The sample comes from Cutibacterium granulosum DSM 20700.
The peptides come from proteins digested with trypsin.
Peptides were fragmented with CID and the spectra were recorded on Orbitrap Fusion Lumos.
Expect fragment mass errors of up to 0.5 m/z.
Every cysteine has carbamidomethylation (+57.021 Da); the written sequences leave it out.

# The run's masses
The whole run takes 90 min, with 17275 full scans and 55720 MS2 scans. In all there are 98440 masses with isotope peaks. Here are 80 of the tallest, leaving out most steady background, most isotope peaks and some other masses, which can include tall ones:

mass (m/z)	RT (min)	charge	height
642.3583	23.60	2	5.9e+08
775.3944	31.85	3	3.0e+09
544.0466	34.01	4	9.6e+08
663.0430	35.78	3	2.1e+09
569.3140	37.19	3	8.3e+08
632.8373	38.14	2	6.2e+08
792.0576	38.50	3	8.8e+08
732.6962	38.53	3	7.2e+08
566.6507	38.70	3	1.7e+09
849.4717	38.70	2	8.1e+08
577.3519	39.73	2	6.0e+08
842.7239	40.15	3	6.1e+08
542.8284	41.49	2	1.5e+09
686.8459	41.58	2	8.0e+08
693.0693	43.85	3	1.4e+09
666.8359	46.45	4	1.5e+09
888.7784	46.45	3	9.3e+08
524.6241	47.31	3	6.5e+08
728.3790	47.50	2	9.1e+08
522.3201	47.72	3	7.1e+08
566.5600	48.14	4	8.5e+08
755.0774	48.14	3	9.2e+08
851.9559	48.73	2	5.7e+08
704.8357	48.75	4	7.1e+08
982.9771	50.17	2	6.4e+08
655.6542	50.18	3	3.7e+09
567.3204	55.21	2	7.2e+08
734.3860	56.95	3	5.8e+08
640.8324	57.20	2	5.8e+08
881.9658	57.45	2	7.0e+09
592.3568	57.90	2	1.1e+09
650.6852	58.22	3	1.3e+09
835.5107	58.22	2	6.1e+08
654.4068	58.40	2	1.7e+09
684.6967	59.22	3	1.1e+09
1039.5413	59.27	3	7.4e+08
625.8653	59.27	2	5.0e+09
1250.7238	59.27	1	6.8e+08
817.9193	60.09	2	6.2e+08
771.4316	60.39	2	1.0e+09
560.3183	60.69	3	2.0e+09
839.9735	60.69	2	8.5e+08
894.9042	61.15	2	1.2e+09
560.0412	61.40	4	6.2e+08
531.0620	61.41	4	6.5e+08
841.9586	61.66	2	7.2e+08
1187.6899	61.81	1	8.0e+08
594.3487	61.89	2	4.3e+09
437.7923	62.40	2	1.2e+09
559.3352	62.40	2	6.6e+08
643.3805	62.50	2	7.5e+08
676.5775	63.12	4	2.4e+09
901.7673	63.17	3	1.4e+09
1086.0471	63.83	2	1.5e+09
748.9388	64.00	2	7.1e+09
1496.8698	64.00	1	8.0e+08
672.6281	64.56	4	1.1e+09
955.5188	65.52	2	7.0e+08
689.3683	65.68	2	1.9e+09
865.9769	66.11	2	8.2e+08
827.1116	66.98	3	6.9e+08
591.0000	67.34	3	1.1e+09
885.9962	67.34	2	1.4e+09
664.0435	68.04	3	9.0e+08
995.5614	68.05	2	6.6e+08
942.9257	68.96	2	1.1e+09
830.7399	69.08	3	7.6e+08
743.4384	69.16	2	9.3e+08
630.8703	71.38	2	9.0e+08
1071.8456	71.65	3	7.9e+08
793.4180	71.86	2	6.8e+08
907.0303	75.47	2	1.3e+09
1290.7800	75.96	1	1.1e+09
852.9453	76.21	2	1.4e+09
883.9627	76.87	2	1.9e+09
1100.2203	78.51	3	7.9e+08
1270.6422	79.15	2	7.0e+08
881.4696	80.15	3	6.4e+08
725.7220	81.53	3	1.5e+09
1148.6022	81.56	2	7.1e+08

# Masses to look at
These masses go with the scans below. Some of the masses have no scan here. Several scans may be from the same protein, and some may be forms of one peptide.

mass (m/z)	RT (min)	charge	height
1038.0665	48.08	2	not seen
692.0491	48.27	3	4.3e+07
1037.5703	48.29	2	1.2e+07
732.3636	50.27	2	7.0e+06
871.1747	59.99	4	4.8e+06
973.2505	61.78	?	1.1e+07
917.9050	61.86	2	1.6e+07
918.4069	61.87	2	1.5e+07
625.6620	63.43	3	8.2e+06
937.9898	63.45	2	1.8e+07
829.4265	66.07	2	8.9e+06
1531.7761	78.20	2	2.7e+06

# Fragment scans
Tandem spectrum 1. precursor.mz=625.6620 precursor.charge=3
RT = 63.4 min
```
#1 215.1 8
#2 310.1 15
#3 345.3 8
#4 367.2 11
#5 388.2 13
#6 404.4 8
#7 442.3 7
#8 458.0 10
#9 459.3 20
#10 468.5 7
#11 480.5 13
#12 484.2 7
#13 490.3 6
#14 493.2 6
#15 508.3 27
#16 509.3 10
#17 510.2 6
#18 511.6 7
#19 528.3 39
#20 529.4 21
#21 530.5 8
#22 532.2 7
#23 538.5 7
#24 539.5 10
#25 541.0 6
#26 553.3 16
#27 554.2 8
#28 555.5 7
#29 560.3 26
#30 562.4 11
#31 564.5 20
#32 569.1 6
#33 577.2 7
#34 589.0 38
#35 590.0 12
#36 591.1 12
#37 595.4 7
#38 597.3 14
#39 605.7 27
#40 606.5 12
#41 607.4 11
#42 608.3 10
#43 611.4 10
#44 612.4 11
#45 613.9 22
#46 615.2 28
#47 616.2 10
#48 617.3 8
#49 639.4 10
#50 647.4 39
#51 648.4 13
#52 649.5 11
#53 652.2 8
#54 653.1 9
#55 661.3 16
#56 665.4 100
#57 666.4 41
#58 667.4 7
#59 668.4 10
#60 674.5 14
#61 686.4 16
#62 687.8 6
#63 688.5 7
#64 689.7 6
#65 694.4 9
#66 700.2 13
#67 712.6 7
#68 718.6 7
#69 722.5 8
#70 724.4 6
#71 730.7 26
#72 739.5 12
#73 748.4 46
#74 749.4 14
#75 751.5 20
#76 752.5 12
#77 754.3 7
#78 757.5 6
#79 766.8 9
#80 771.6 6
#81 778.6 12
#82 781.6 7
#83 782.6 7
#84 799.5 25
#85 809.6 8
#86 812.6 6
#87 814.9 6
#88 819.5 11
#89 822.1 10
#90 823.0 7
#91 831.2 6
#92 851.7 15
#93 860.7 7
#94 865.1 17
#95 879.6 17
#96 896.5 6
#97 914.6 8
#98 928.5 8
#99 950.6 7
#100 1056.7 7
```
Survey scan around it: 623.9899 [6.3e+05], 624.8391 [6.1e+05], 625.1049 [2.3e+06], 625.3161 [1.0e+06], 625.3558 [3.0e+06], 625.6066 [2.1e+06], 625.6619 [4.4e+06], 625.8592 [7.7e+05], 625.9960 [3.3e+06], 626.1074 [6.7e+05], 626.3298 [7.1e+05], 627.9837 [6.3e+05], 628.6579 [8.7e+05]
Matched peaks: b2 215.1 | y3 388.2 | y4-NH3 442.3 | y4 459.3 | b5 528.3 | y5 560.3 | b11(2+) 564.5 | y11(2+) 595.4 | b6-H2O 597.3 | y6 647.4 | y6 M+1 648.4 | y13-H2O(2+) 665.4 | y13(2+) 674.5 | b7 686.4 | y7 748.4 | y7 M+1 749.4 | y15(2+) 766.8 | b8 799.5 | y8 819.5 | b17(2+) 865.1 | b9 928.5
Sequence: VDEALSAIEQATSTAQLK, 99%

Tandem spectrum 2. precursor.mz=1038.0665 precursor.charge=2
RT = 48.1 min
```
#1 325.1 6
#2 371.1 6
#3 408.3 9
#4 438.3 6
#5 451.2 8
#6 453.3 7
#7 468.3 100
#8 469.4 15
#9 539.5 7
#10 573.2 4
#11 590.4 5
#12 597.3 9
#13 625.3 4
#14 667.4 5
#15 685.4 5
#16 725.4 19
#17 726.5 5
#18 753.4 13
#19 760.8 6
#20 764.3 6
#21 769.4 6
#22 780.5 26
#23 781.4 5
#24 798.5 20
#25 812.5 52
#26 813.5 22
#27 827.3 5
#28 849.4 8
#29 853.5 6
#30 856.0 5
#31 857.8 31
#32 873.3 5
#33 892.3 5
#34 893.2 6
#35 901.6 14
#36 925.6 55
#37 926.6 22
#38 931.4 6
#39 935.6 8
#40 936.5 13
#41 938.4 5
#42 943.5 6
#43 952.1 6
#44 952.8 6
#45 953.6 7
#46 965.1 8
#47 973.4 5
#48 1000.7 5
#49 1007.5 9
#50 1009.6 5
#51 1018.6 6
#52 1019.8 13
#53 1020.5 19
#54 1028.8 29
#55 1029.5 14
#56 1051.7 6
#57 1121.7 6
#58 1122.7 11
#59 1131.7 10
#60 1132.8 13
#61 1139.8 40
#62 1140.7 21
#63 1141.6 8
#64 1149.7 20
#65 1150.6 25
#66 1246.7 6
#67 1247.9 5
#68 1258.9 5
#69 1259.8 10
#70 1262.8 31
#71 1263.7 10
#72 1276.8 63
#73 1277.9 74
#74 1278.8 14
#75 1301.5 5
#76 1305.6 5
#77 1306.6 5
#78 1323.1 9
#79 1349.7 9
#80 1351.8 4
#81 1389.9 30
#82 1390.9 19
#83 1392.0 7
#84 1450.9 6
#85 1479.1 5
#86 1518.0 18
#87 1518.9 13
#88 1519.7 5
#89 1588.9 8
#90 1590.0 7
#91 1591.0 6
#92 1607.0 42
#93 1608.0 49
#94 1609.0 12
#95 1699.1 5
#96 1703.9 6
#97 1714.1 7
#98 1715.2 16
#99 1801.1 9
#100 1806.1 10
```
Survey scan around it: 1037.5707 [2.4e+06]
Matched peaks: y4 468.3 | y4 M+1 469.4 | b6-H2O 539.5 | y5 597.3 | b7-H2O 667.4 | b7 685.4 | y6 725.4 | y6 M+1 726.5 | b8-H2O 780.5 | b8 798.5 | y7 812.5 | y7 M+1 813.5 | y15(2+) 857.8 | y8 925.6 | y8 M+1 926.6 | b9 935.6 | b10-H2O 1018.6 | parent-H2O(2+) 1028.8 | y10-NH3 1122.7 | b11-H2O 1131.7 | y10 1139.8 | y10 M+1 1140.7 | b11 1149.7 | y11-H2O 1258.9 | y11-NH3 1259.8 | b12 1262.8 | b12 M+1 1263.7 | y11 1276.8 | b13 1349.7 | y12 1389.9 | y12 M+1 1390.9 | y13 1518.0 | y13 M+1 1518.9 | b15-H2O 1588.9 | b15 1607.0 | b15 M+1 1608.0 | b16 1703.9 | y15 1714.1 | y16 or b17 1801.1
Sequence: TATSPVQIHTLLSQEPPVR with an M+1 precursor, 95%

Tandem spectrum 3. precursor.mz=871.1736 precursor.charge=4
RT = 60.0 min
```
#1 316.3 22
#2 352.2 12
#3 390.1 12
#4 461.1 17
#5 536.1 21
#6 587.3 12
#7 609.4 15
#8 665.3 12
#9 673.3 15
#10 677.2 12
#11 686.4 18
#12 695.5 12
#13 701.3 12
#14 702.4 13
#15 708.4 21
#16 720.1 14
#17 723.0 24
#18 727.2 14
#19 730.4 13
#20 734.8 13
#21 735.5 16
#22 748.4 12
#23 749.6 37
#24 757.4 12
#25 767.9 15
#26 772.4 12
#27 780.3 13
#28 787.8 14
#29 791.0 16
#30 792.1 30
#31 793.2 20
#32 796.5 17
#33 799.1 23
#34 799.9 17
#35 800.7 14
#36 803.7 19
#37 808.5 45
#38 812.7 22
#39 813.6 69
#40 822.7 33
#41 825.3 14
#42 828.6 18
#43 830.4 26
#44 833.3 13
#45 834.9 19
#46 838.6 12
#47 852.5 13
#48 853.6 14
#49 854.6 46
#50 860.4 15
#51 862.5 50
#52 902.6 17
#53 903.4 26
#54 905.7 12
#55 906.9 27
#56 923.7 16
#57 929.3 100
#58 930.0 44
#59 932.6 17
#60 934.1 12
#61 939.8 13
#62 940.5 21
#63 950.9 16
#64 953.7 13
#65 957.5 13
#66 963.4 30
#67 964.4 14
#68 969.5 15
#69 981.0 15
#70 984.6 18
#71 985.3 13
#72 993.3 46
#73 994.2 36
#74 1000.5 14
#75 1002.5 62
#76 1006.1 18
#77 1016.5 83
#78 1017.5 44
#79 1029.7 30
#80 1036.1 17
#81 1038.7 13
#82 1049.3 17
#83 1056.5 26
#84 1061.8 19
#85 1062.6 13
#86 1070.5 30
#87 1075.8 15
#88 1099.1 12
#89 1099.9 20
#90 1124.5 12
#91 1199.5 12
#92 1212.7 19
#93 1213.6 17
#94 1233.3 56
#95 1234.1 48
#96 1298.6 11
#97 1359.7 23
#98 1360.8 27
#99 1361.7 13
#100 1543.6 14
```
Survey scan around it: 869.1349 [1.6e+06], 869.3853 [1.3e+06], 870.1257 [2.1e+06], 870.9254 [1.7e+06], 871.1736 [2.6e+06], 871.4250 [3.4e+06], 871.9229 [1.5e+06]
Matched peaks: b3 316.3 | b4-H2O 461.1 | b6 665.3 | y12(2+) 723.0 | y21(3+) 822.7 | y22(3+) or b15-H2O(2+) 860.4 | b8 903.4 | y16(2+) 929.3 | b16(2+) 934.1 | y25(3+) 963.4 | y17(2+) 993.3 | b9 1016.5 | b9 M+1 1017.5 | y18(2+) 1061.8 | y9 1070.5 | b19(2+) or y28(3+) 1099.1 | b11 1212.7 | b11 M+1 1213.6 | y21(2+) 1233.3 | b12 1359.7
Sequence: ADEYDATHLPVFHQIEGLCVDRDVTMAHLK with an M+1 precursor, 55%

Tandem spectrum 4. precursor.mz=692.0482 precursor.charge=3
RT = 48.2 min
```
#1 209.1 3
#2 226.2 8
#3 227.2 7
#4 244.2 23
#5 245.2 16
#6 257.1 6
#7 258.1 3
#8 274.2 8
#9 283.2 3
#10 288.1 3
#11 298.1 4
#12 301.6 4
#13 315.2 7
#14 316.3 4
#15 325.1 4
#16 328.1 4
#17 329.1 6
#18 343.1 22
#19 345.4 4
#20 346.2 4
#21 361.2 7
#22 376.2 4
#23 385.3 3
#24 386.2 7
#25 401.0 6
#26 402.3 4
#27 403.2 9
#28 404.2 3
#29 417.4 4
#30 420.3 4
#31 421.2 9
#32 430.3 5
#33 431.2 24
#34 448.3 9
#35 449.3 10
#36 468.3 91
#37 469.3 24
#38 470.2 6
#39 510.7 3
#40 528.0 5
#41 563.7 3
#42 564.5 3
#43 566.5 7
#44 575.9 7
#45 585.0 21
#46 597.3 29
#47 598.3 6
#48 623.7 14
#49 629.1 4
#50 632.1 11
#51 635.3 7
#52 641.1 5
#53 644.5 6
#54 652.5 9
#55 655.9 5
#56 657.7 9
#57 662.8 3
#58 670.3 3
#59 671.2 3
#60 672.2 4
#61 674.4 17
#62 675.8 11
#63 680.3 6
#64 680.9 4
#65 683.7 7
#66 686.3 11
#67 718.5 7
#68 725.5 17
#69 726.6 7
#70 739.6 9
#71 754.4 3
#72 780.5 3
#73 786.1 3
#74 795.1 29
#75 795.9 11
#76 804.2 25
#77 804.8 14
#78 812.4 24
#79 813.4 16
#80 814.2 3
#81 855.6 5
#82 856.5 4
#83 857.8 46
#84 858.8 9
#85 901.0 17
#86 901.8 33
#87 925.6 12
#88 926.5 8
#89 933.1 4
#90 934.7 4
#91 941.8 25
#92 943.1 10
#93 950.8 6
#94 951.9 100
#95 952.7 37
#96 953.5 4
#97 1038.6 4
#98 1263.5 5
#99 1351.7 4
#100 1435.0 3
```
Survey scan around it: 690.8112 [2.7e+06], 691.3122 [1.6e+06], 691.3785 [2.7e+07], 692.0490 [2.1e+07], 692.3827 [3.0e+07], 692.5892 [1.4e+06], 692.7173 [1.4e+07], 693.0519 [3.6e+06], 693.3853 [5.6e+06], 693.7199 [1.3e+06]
Matched peaks: b4-H2O 343.1 | b4 361.2 | y4 468.3 | y4 M+1 469.3 | y5 597.3 | y5 M+1 598.3 | b12(2+) 632.1 | b13(2+) 675.8 | y6 725.5 | y6 M+1 726.6 | b14(2+) 739.6 | b8-H2O 780.5 | b15-H2O(2+) 795.1 | b15(2+) 804.2 | y7 812.4 | y7 M+1 813.4 | y15(2+) 857.8 | y16(2+) or b17(2+) 901.0 | y8 925.6 | y8 M+1 926.5 | y17(2+) 951.9 | y9 1038.6
Sequence: TATSPVQIHTLLSQEPPVR, 98%

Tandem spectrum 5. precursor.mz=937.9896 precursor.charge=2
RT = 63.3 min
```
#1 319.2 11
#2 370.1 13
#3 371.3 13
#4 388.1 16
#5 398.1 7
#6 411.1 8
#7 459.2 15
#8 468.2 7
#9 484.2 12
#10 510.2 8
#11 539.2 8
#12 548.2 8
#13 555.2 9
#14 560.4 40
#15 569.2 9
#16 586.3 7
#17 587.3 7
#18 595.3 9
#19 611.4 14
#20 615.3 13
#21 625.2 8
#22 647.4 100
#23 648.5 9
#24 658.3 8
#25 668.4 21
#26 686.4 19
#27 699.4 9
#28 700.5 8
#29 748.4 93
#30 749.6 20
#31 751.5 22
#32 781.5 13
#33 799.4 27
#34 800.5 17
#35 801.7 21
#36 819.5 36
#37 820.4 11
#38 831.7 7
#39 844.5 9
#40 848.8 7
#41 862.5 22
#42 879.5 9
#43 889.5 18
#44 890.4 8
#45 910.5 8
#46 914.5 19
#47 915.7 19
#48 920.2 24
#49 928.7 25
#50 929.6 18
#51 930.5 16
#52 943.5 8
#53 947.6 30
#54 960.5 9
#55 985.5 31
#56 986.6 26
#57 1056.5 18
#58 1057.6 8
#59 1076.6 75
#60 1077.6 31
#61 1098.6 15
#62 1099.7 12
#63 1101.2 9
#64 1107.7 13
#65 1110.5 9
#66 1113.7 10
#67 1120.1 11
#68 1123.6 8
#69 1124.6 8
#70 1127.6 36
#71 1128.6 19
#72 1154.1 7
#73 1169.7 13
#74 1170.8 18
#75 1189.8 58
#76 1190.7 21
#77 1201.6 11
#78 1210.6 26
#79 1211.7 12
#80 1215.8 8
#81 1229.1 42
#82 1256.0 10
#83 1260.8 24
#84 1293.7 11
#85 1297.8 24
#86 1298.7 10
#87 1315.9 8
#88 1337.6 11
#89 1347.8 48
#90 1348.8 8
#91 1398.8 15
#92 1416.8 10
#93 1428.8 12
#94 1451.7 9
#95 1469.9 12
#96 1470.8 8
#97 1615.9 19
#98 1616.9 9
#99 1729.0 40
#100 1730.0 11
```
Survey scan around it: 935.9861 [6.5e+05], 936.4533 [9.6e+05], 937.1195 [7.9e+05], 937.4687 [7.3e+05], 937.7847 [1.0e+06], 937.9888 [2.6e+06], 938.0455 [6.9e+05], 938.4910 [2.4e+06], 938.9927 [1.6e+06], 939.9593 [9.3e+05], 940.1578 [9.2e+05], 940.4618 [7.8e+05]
The same neutral mass as scan 1, in a different charge state and at about the same time. Recurring here: that scan's b7, b8, y4, y5, y6, y7, y8 and y11(2+).
Matched peaks: y4 459.2 | y5 560.4 | a6 587.3 | y11(2+) 595.3 | b6 615.3 | y6 647.4 | y6 M+1 648.5 | a7 658.3 | b7-H2O 668.4 | b7 686.4 | y7 748.4 | y7 M+1 749.6 | b8-H2O 781.5 | b8 799.4 | b8 M+1 800.5 | y8 819.5 | y8 M+1 820.4 | b9-H2O 910.5 | y9 947.6 | b10 1056.5 | b10 M+1 1057.6 | y10 1076.6 | y10 M+1 1077.6 | b11-NH3 1110.5 | b11 1127.6 | b11 M+1 1128.6 | y11 1189.8 | y11 M+1 1190.7 | b12-H2O 1210.6 | y12 1260.8 | b13-H2O 1297.8 | b13-H2O M+1 1298.7 | b13 1315.9 | y13 1347.8 | y13 M+1 1348.8 | b14-H2O 1398.8 | b14 1416.8 | b15-H2O 1469.9 | b16 1615.9 | b16 M+1 1616.9 | b17 1729.0 | b17 M+1 1730.0
Sequence: VDEALSAIEQATSTAQLK, 99%

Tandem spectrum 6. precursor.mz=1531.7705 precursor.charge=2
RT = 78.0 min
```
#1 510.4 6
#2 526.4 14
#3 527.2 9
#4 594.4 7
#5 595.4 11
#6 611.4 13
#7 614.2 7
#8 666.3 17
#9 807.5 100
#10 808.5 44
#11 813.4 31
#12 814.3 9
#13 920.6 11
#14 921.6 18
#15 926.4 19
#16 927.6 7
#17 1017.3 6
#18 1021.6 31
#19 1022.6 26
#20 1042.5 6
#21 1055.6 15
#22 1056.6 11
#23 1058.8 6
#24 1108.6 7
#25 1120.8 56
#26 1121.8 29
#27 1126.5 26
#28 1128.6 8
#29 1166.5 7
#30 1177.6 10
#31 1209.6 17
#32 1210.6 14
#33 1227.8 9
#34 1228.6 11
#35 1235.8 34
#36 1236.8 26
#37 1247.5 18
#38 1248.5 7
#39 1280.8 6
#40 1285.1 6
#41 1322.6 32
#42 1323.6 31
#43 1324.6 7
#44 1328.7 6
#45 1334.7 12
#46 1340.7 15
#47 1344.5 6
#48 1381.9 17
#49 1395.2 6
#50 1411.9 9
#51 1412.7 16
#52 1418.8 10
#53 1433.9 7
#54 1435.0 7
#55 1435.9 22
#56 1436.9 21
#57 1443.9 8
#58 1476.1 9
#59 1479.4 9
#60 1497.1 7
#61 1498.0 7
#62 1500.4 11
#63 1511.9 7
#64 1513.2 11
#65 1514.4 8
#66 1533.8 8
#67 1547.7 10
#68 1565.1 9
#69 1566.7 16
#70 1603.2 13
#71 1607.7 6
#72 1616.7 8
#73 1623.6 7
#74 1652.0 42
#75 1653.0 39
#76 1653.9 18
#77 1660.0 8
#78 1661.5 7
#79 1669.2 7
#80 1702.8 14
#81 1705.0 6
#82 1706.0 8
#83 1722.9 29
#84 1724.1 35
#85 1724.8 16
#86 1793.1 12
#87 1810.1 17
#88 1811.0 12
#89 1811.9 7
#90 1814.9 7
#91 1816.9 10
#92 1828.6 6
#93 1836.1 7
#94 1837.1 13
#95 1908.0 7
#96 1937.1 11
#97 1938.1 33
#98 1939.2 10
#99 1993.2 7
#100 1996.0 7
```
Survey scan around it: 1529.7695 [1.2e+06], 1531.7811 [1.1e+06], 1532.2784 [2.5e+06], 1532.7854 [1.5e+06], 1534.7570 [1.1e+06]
Matched peaks: y4 510.4 | b5 526.4 | y5-NH3 594.4 | b6-H2O 595.4 | y5 611.4 | b7-H2O 666.3 | y7 807.5 | y7 M+1 808.5 | b8 813.4 | b8 M+1 814.3 | y8 920.6 | b9 926.4 | b9 M+1 927.6 | y9 1021.6 | b10 1055.6 | b10 M+1 1056.6 | b11-H2O 1108.6 | y10 1120.8 | y10 M+1 1121.8 | b11 1126.5 | b12-H2O 1209.6 | b12 1227.8 | y11 1235.8 | y11 M+1 1236.8 | b13-H2O 1322.6 | b13-H2O M+1 1323.6 | y12 1334.7 | b13 1340.7 | b14 1411.9 | y13-NH3 1418.8 | y13 1435.9 | y13 M+1 1436.9 | y15 1652.0 | y15 M+1 1653.0 | y16-H2O 1705.0 | y16-NH3 1706.0 | y16 1722.9 | y16 M+1 1724.1 | y17 1836.1 | y18 1937.1
Sequence: [Gln->pyro-Glu]-QTELASAELEATLASETVDVTLPVTTHPR, 90%

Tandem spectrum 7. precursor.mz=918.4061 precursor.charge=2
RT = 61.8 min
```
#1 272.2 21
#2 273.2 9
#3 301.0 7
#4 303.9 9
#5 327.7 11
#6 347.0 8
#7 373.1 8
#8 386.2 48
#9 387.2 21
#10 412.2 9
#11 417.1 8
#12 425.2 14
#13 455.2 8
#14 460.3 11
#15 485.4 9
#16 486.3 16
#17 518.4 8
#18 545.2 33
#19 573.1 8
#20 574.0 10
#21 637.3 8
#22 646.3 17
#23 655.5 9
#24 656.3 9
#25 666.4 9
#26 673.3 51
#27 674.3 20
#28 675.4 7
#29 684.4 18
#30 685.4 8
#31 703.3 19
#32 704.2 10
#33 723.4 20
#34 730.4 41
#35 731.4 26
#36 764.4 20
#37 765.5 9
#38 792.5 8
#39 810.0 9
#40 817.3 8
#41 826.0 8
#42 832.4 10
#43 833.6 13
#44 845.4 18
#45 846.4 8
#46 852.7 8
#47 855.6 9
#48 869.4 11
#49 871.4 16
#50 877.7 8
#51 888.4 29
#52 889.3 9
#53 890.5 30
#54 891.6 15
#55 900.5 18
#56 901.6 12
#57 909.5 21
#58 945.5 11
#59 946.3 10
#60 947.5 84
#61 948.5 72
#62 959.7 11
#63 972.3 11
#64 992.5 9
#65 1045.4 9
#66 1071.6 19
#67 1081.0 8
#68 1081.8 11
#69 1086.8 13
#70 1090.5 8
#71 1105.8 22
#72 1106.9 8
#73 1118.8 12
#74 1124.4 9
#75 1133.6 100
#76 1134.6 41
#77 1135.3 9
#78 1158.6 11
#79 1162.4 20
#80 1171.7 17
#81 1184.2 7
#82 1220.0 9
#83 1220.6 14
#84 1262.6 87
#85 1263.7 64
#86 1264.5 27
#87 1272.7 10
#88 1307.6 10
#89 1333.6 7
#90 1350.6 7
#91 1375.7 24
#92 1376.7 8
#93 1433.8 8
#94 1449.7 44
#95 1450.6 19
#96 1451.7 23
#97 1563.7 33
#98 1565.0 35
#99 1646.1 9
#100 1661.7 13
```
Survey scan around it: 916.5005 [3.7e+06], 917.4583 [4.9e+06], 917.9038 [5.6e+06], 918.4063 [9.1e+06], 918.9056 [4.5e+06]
Matched peaks: y2 272.2 | y3 386.2 | b4 460.3 | y4 485.4 | y6-H2O 655.5 | y6 673.3 | y6 M+1 674.3 | b6-H2O 684.4 | y14(2+) 810.0 | y7 833.6 | b7 888.4 | b7 M+1 889.3 | y8 890.5 | y8 M+1 891.6 | b8 945.5 | y9 947.5 | y10 1133.6 | y10 M+1 1134.6 | y11 1262.6 | y11 M+1 1263.7 | b12-NH3 1333.6 | b12 1350.6 | y12 1375.7 | y12 M+1 1376.7 | b13 1449.7 | b13 M+1 1450.6 | b14 1563.7
Sequence: SEGWIEWGGCGMVNPR with an M+1 precursor, 99%

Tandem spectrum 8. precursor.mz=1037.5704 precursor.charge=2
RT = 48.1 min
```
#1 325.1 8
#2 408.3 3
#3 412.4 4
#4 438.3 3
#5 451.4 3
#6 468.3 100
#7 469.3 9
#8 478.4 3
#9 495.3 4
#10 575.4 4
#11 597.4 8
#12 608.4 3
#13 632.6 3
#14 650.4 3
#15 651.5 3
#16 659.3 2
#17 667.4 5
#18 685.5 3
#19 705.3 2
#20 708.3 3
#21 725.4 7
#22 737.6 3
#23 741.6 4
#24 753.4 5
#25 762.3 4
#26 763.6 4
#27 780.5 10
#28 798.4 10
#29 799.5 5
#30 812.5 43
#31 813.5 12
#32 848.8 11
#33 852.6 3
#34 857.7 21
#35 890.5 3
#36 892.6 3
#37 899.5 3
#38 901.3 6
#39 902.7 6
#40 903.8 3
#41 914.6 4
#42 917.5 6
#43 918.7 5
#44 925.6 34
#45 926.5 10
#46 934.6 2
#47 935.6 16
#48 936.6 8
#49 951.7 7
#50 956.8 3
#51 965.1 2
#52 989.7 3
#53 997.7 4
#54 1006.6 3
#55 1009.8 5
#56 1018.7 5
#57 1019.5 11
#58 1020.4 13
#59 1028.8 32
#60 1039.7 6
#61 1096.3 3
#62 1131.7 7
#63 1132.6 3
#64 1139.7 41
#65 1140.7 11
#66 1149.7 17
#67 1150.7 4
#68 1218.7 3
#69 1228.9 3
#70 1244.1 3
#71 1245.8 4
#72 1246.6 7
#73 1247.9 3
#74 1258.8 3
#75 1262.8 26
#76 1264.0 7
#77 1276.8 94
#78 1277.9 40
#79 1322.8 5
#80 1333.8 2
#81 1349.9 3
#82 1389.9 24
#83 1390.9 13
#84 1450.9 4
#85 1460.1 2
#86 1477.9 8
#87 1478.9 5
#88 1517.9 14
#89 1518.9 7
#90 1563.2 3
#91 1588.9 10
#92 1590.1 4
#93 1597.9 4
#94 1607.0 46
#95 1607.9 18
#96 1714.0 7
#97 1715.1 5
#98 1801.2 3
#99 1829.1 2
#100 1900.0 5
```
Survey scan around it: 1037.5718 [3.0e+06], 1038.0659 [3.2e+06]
Same neutral mass as scan 4, at another charge and at about the same time. The peaks in common include that scan's y4, y5, y6, y7, y8, y15(2+) and y17(2+).
Matched peaks: y4-NH3 451.4 | y4 468.3 | y4 M+1 469.3 | y5 597.4 | b7-H2O 667.4 | b7 685.5 | y6 725.4 | b8-H2O 780.5 | b8 798.4 | b8 M+1 799.5 | y7 812.5 | y7 M+1 813.5 | y15-H2O(2+) 848.8 | y15(2+) 857.7 | b9-H2O 917.5 | y8 925.6 | y8 M+1 926.5 | b9 935.6 | b9 M+1 936.6 | y17(2+) 951.7 | b10-H2O 1018.7 | b10-NH3 1019.5 | parent-H2O(2+) 1028.8 | b11-H2O 1131.7 | y10 1139.7 | y10 M+1 1140.7 | b11 1149.7 | b11 M+1 1150.7 | b12-NH3 1245.8 | y11-H2O 1258.8 | b12 1262.8 | y11 1276.8 | y11 M+1 1277.9 | b13 1349.9 | y12 1389.9 | y12 M+1 1390.9 | b14 1477.9 | b14 M+1 1478.9 | y13 1517.9 | y13 M+1 1518.9 | b15-H2O 1588.9 | b15-H2O M+1 1590.1 | b15 1607.0 | b15 M+1 1607.9 | y15 1714.0 | y15 M+1 1715.1 | b18 1900.0
Sequence: TATSPVQIHTLLSQEPPVR, 99%

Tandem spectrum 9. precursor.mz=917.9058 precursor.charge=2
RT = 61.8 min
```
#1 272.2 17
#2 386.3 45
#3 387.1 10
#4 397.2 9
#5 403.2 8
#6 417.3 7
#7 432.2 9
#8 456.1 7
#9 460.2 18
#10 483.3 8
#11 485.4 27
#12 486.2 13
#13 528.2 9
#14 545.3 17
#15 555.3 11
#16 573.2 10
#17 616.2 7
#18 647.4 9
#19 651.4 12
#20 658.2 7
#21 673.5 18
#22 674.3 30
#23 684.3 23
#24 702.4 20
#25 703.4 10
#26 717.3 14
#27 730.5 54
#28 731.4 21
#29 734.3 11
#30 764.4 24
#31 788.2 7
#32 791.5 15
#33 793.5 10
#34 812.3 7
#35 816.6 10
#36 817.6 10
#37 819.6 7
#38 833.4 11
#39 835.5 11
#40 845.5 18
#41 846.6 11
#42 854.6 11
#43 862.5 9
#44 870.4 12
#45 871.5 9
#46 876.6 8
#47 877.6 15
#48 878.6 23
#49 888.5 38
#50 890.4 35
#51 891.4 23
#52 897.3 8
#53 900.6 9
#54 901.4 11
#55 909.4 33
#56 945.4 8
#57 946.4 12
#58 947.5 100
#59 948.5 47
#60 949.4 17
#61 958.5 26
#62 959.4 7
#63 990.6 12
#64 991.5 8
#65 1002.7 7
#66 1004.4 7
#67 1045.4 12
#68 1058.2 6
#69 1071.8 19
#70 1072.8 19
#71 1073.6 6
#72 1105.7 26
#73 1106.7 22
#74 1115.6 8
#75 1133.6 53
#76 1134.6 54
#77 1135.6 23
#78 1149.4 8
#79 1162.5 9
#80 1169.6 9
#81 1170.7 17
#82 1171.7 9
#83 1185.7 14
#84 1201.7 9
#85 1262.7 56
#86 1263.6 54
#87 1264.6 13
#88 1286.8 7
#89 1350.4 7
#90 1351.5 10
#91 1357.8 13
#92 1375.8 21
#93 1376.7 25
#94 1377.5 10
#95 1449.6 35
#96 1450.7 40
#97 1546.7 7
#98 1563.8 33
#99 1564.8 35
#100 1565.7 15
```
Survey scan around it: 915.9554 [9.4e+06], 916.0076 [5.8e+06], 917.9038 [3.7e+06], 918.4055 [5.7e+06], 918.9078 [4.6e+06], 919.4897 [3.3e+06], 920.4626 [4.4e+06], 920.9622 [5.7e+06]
Matched peaks: y2 272.2 | y3 386.3 | y3 M+1 387.1 | a4 432.2 | b4 460.2 | y4 485.4 | a5 545.3 | b5-H2O 555.3 | b5 573.2 | y5 616.2 | y6 673.5 | a6 674.3 | b6-H2O 684.3 | b6 702.4 | b6 M+1 703.4 | y7 833.4 | b7-H2O 870.4 | b7 888.5 | y8 890.4 | y8 M+1 891.4 | b8 945.4 | y9 947.5 | y9 M+1 948.5 | y10 1133.6 | b10 1162.5 | y11 1262.7 | y11 M+1 1263.6 | y12 1375.8 | b13 1449.6 | b13 M+1 1450.7 | b14-NH3 1546.7 | b14 1563.8 | b14 M+1 1564.8
Sequence: SEGWIEWGGCGMVNPR, 99%

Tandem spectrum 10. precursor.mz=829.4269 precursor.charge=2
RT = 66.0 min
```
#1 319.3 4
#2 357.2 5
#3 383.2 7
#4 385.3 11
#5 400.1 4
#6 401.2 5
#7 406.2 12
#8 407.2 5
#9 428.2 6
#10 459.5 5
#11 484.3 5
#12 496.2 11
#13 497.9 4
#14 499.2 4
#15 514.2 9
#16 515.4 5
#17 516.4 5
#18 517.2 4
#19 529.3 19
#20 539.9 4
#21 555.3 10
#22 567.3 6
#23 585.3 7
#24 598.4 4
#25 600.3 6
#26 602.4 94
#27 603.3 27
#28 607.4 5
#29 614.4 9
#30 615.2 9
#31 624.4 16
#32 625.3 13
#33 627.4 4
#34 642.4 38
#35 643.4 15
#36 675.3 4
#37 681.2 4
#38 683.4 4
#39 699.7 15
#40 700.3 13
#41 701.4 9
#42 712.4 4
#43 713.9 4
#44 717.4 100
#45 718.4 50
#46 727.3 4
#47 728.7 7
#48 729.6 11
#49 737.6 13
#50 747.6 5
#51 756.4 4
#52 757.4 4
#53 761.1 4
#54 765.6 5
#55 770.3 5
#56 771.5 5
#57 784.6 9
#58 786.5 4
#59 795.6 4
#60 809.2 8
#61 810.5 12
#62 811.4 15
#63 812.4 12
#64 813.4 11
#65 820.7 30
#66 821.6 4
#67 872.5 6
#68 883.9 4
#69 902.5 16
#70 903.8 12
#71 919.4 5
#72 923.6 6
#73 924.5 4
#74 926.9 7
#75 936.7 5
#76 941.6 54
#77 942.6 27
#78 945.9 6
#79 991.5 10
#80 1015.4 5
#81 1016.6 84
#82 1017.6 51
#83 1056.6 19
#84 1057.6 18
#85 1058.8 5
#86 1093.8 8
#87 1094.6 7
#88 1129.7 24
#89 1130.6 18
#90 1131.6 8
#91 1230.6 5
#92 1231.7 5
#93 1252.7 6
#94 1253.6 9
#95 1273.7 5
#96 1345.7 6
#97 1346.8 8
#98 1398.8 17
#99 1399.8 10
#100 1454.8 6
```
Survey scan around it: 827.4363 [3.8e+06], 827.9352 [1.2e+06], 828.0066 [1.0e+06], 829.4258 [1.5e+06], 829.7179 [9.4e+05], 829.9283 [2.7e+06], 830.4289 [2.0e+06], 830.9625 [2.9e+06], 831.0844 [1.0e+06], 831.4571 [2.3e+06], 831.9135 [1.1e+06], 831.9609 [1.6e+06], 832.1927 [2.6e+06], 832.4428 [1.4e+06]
Matched peaks: y3 319.3 | y4 406.2 | y4 M+1 407.2 | b5 529.3 | y6-NH3 585.3 | y6 602.4 | y6 M+1 603.3 | a6 614.4 | b6-H2O 624.4 | b6 642.4 | b6 M+1 643.4 | y7-NH3 700.3 | y7 717.4 | y7 M+1 718.4 | y13(2+) 737.6 | b7-H2O 810.5 | b7-NH3 811.4 | parent-H2O(2+) 820.7 | b8-H2O 923.6 | b8 941.6 | b8 M+1 942.6 | y9 1016.6 | y9 M+1 1017.6 | b9 1056.6 | y10 1129.7 | y10 M+1 1130.6 | y11 1230.6 | b11 1252.7 | y12 1345.7 | b13 1454.8
Sequence: ALQDTLWLDPVSDGK, 99%

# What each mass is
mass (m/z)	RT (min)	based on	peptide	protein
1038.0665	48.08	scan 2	TATSPVQIHTLLSQEPPVR with an M+1 precursor	pheS
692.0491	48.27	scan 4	TATSPVQIHTLLSQEPPVR	pheS
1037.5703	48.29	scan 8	TATSPVQIHTLLSQEPPVR	pheS
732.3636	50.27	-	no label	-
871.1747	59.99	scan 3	ADEYDATHLPVFHQIEGLCVDRDVTMAHLK with an M+1 precursor (uncertain)	pheS, if the peptide is right
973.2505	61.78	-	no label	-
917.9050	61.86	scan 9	SEGWIEWGGCGMVNPR	pheS
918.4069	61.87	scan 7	SEGWIEWGGCGMVNPR with an M+1 precursor	pheS
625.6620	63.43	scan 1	VDEALSAIEQATSTAQLK	pheS
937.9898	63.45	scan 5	VDEALSAIEQATSTAQLK	pheS
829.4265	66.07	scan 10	ALQDTLWLDPVSDGK	pheS
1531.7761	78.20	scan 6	[Gln->pyro-Glu]-QTELASAELEATLASETVDVTLPVTTHPR	pheS

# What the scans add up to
- Scans 1, 2, 4, 5, 6, 7, 8, 9 and 10: 5 peptides of Phenylalanine--tRNA ligase alpha subunit (pheS, U1F7P1). These scans cover residues 25-42, 92-120, 170-184, 188-206 and 301-316 of its 369 residues. Scan 3 may belong here too.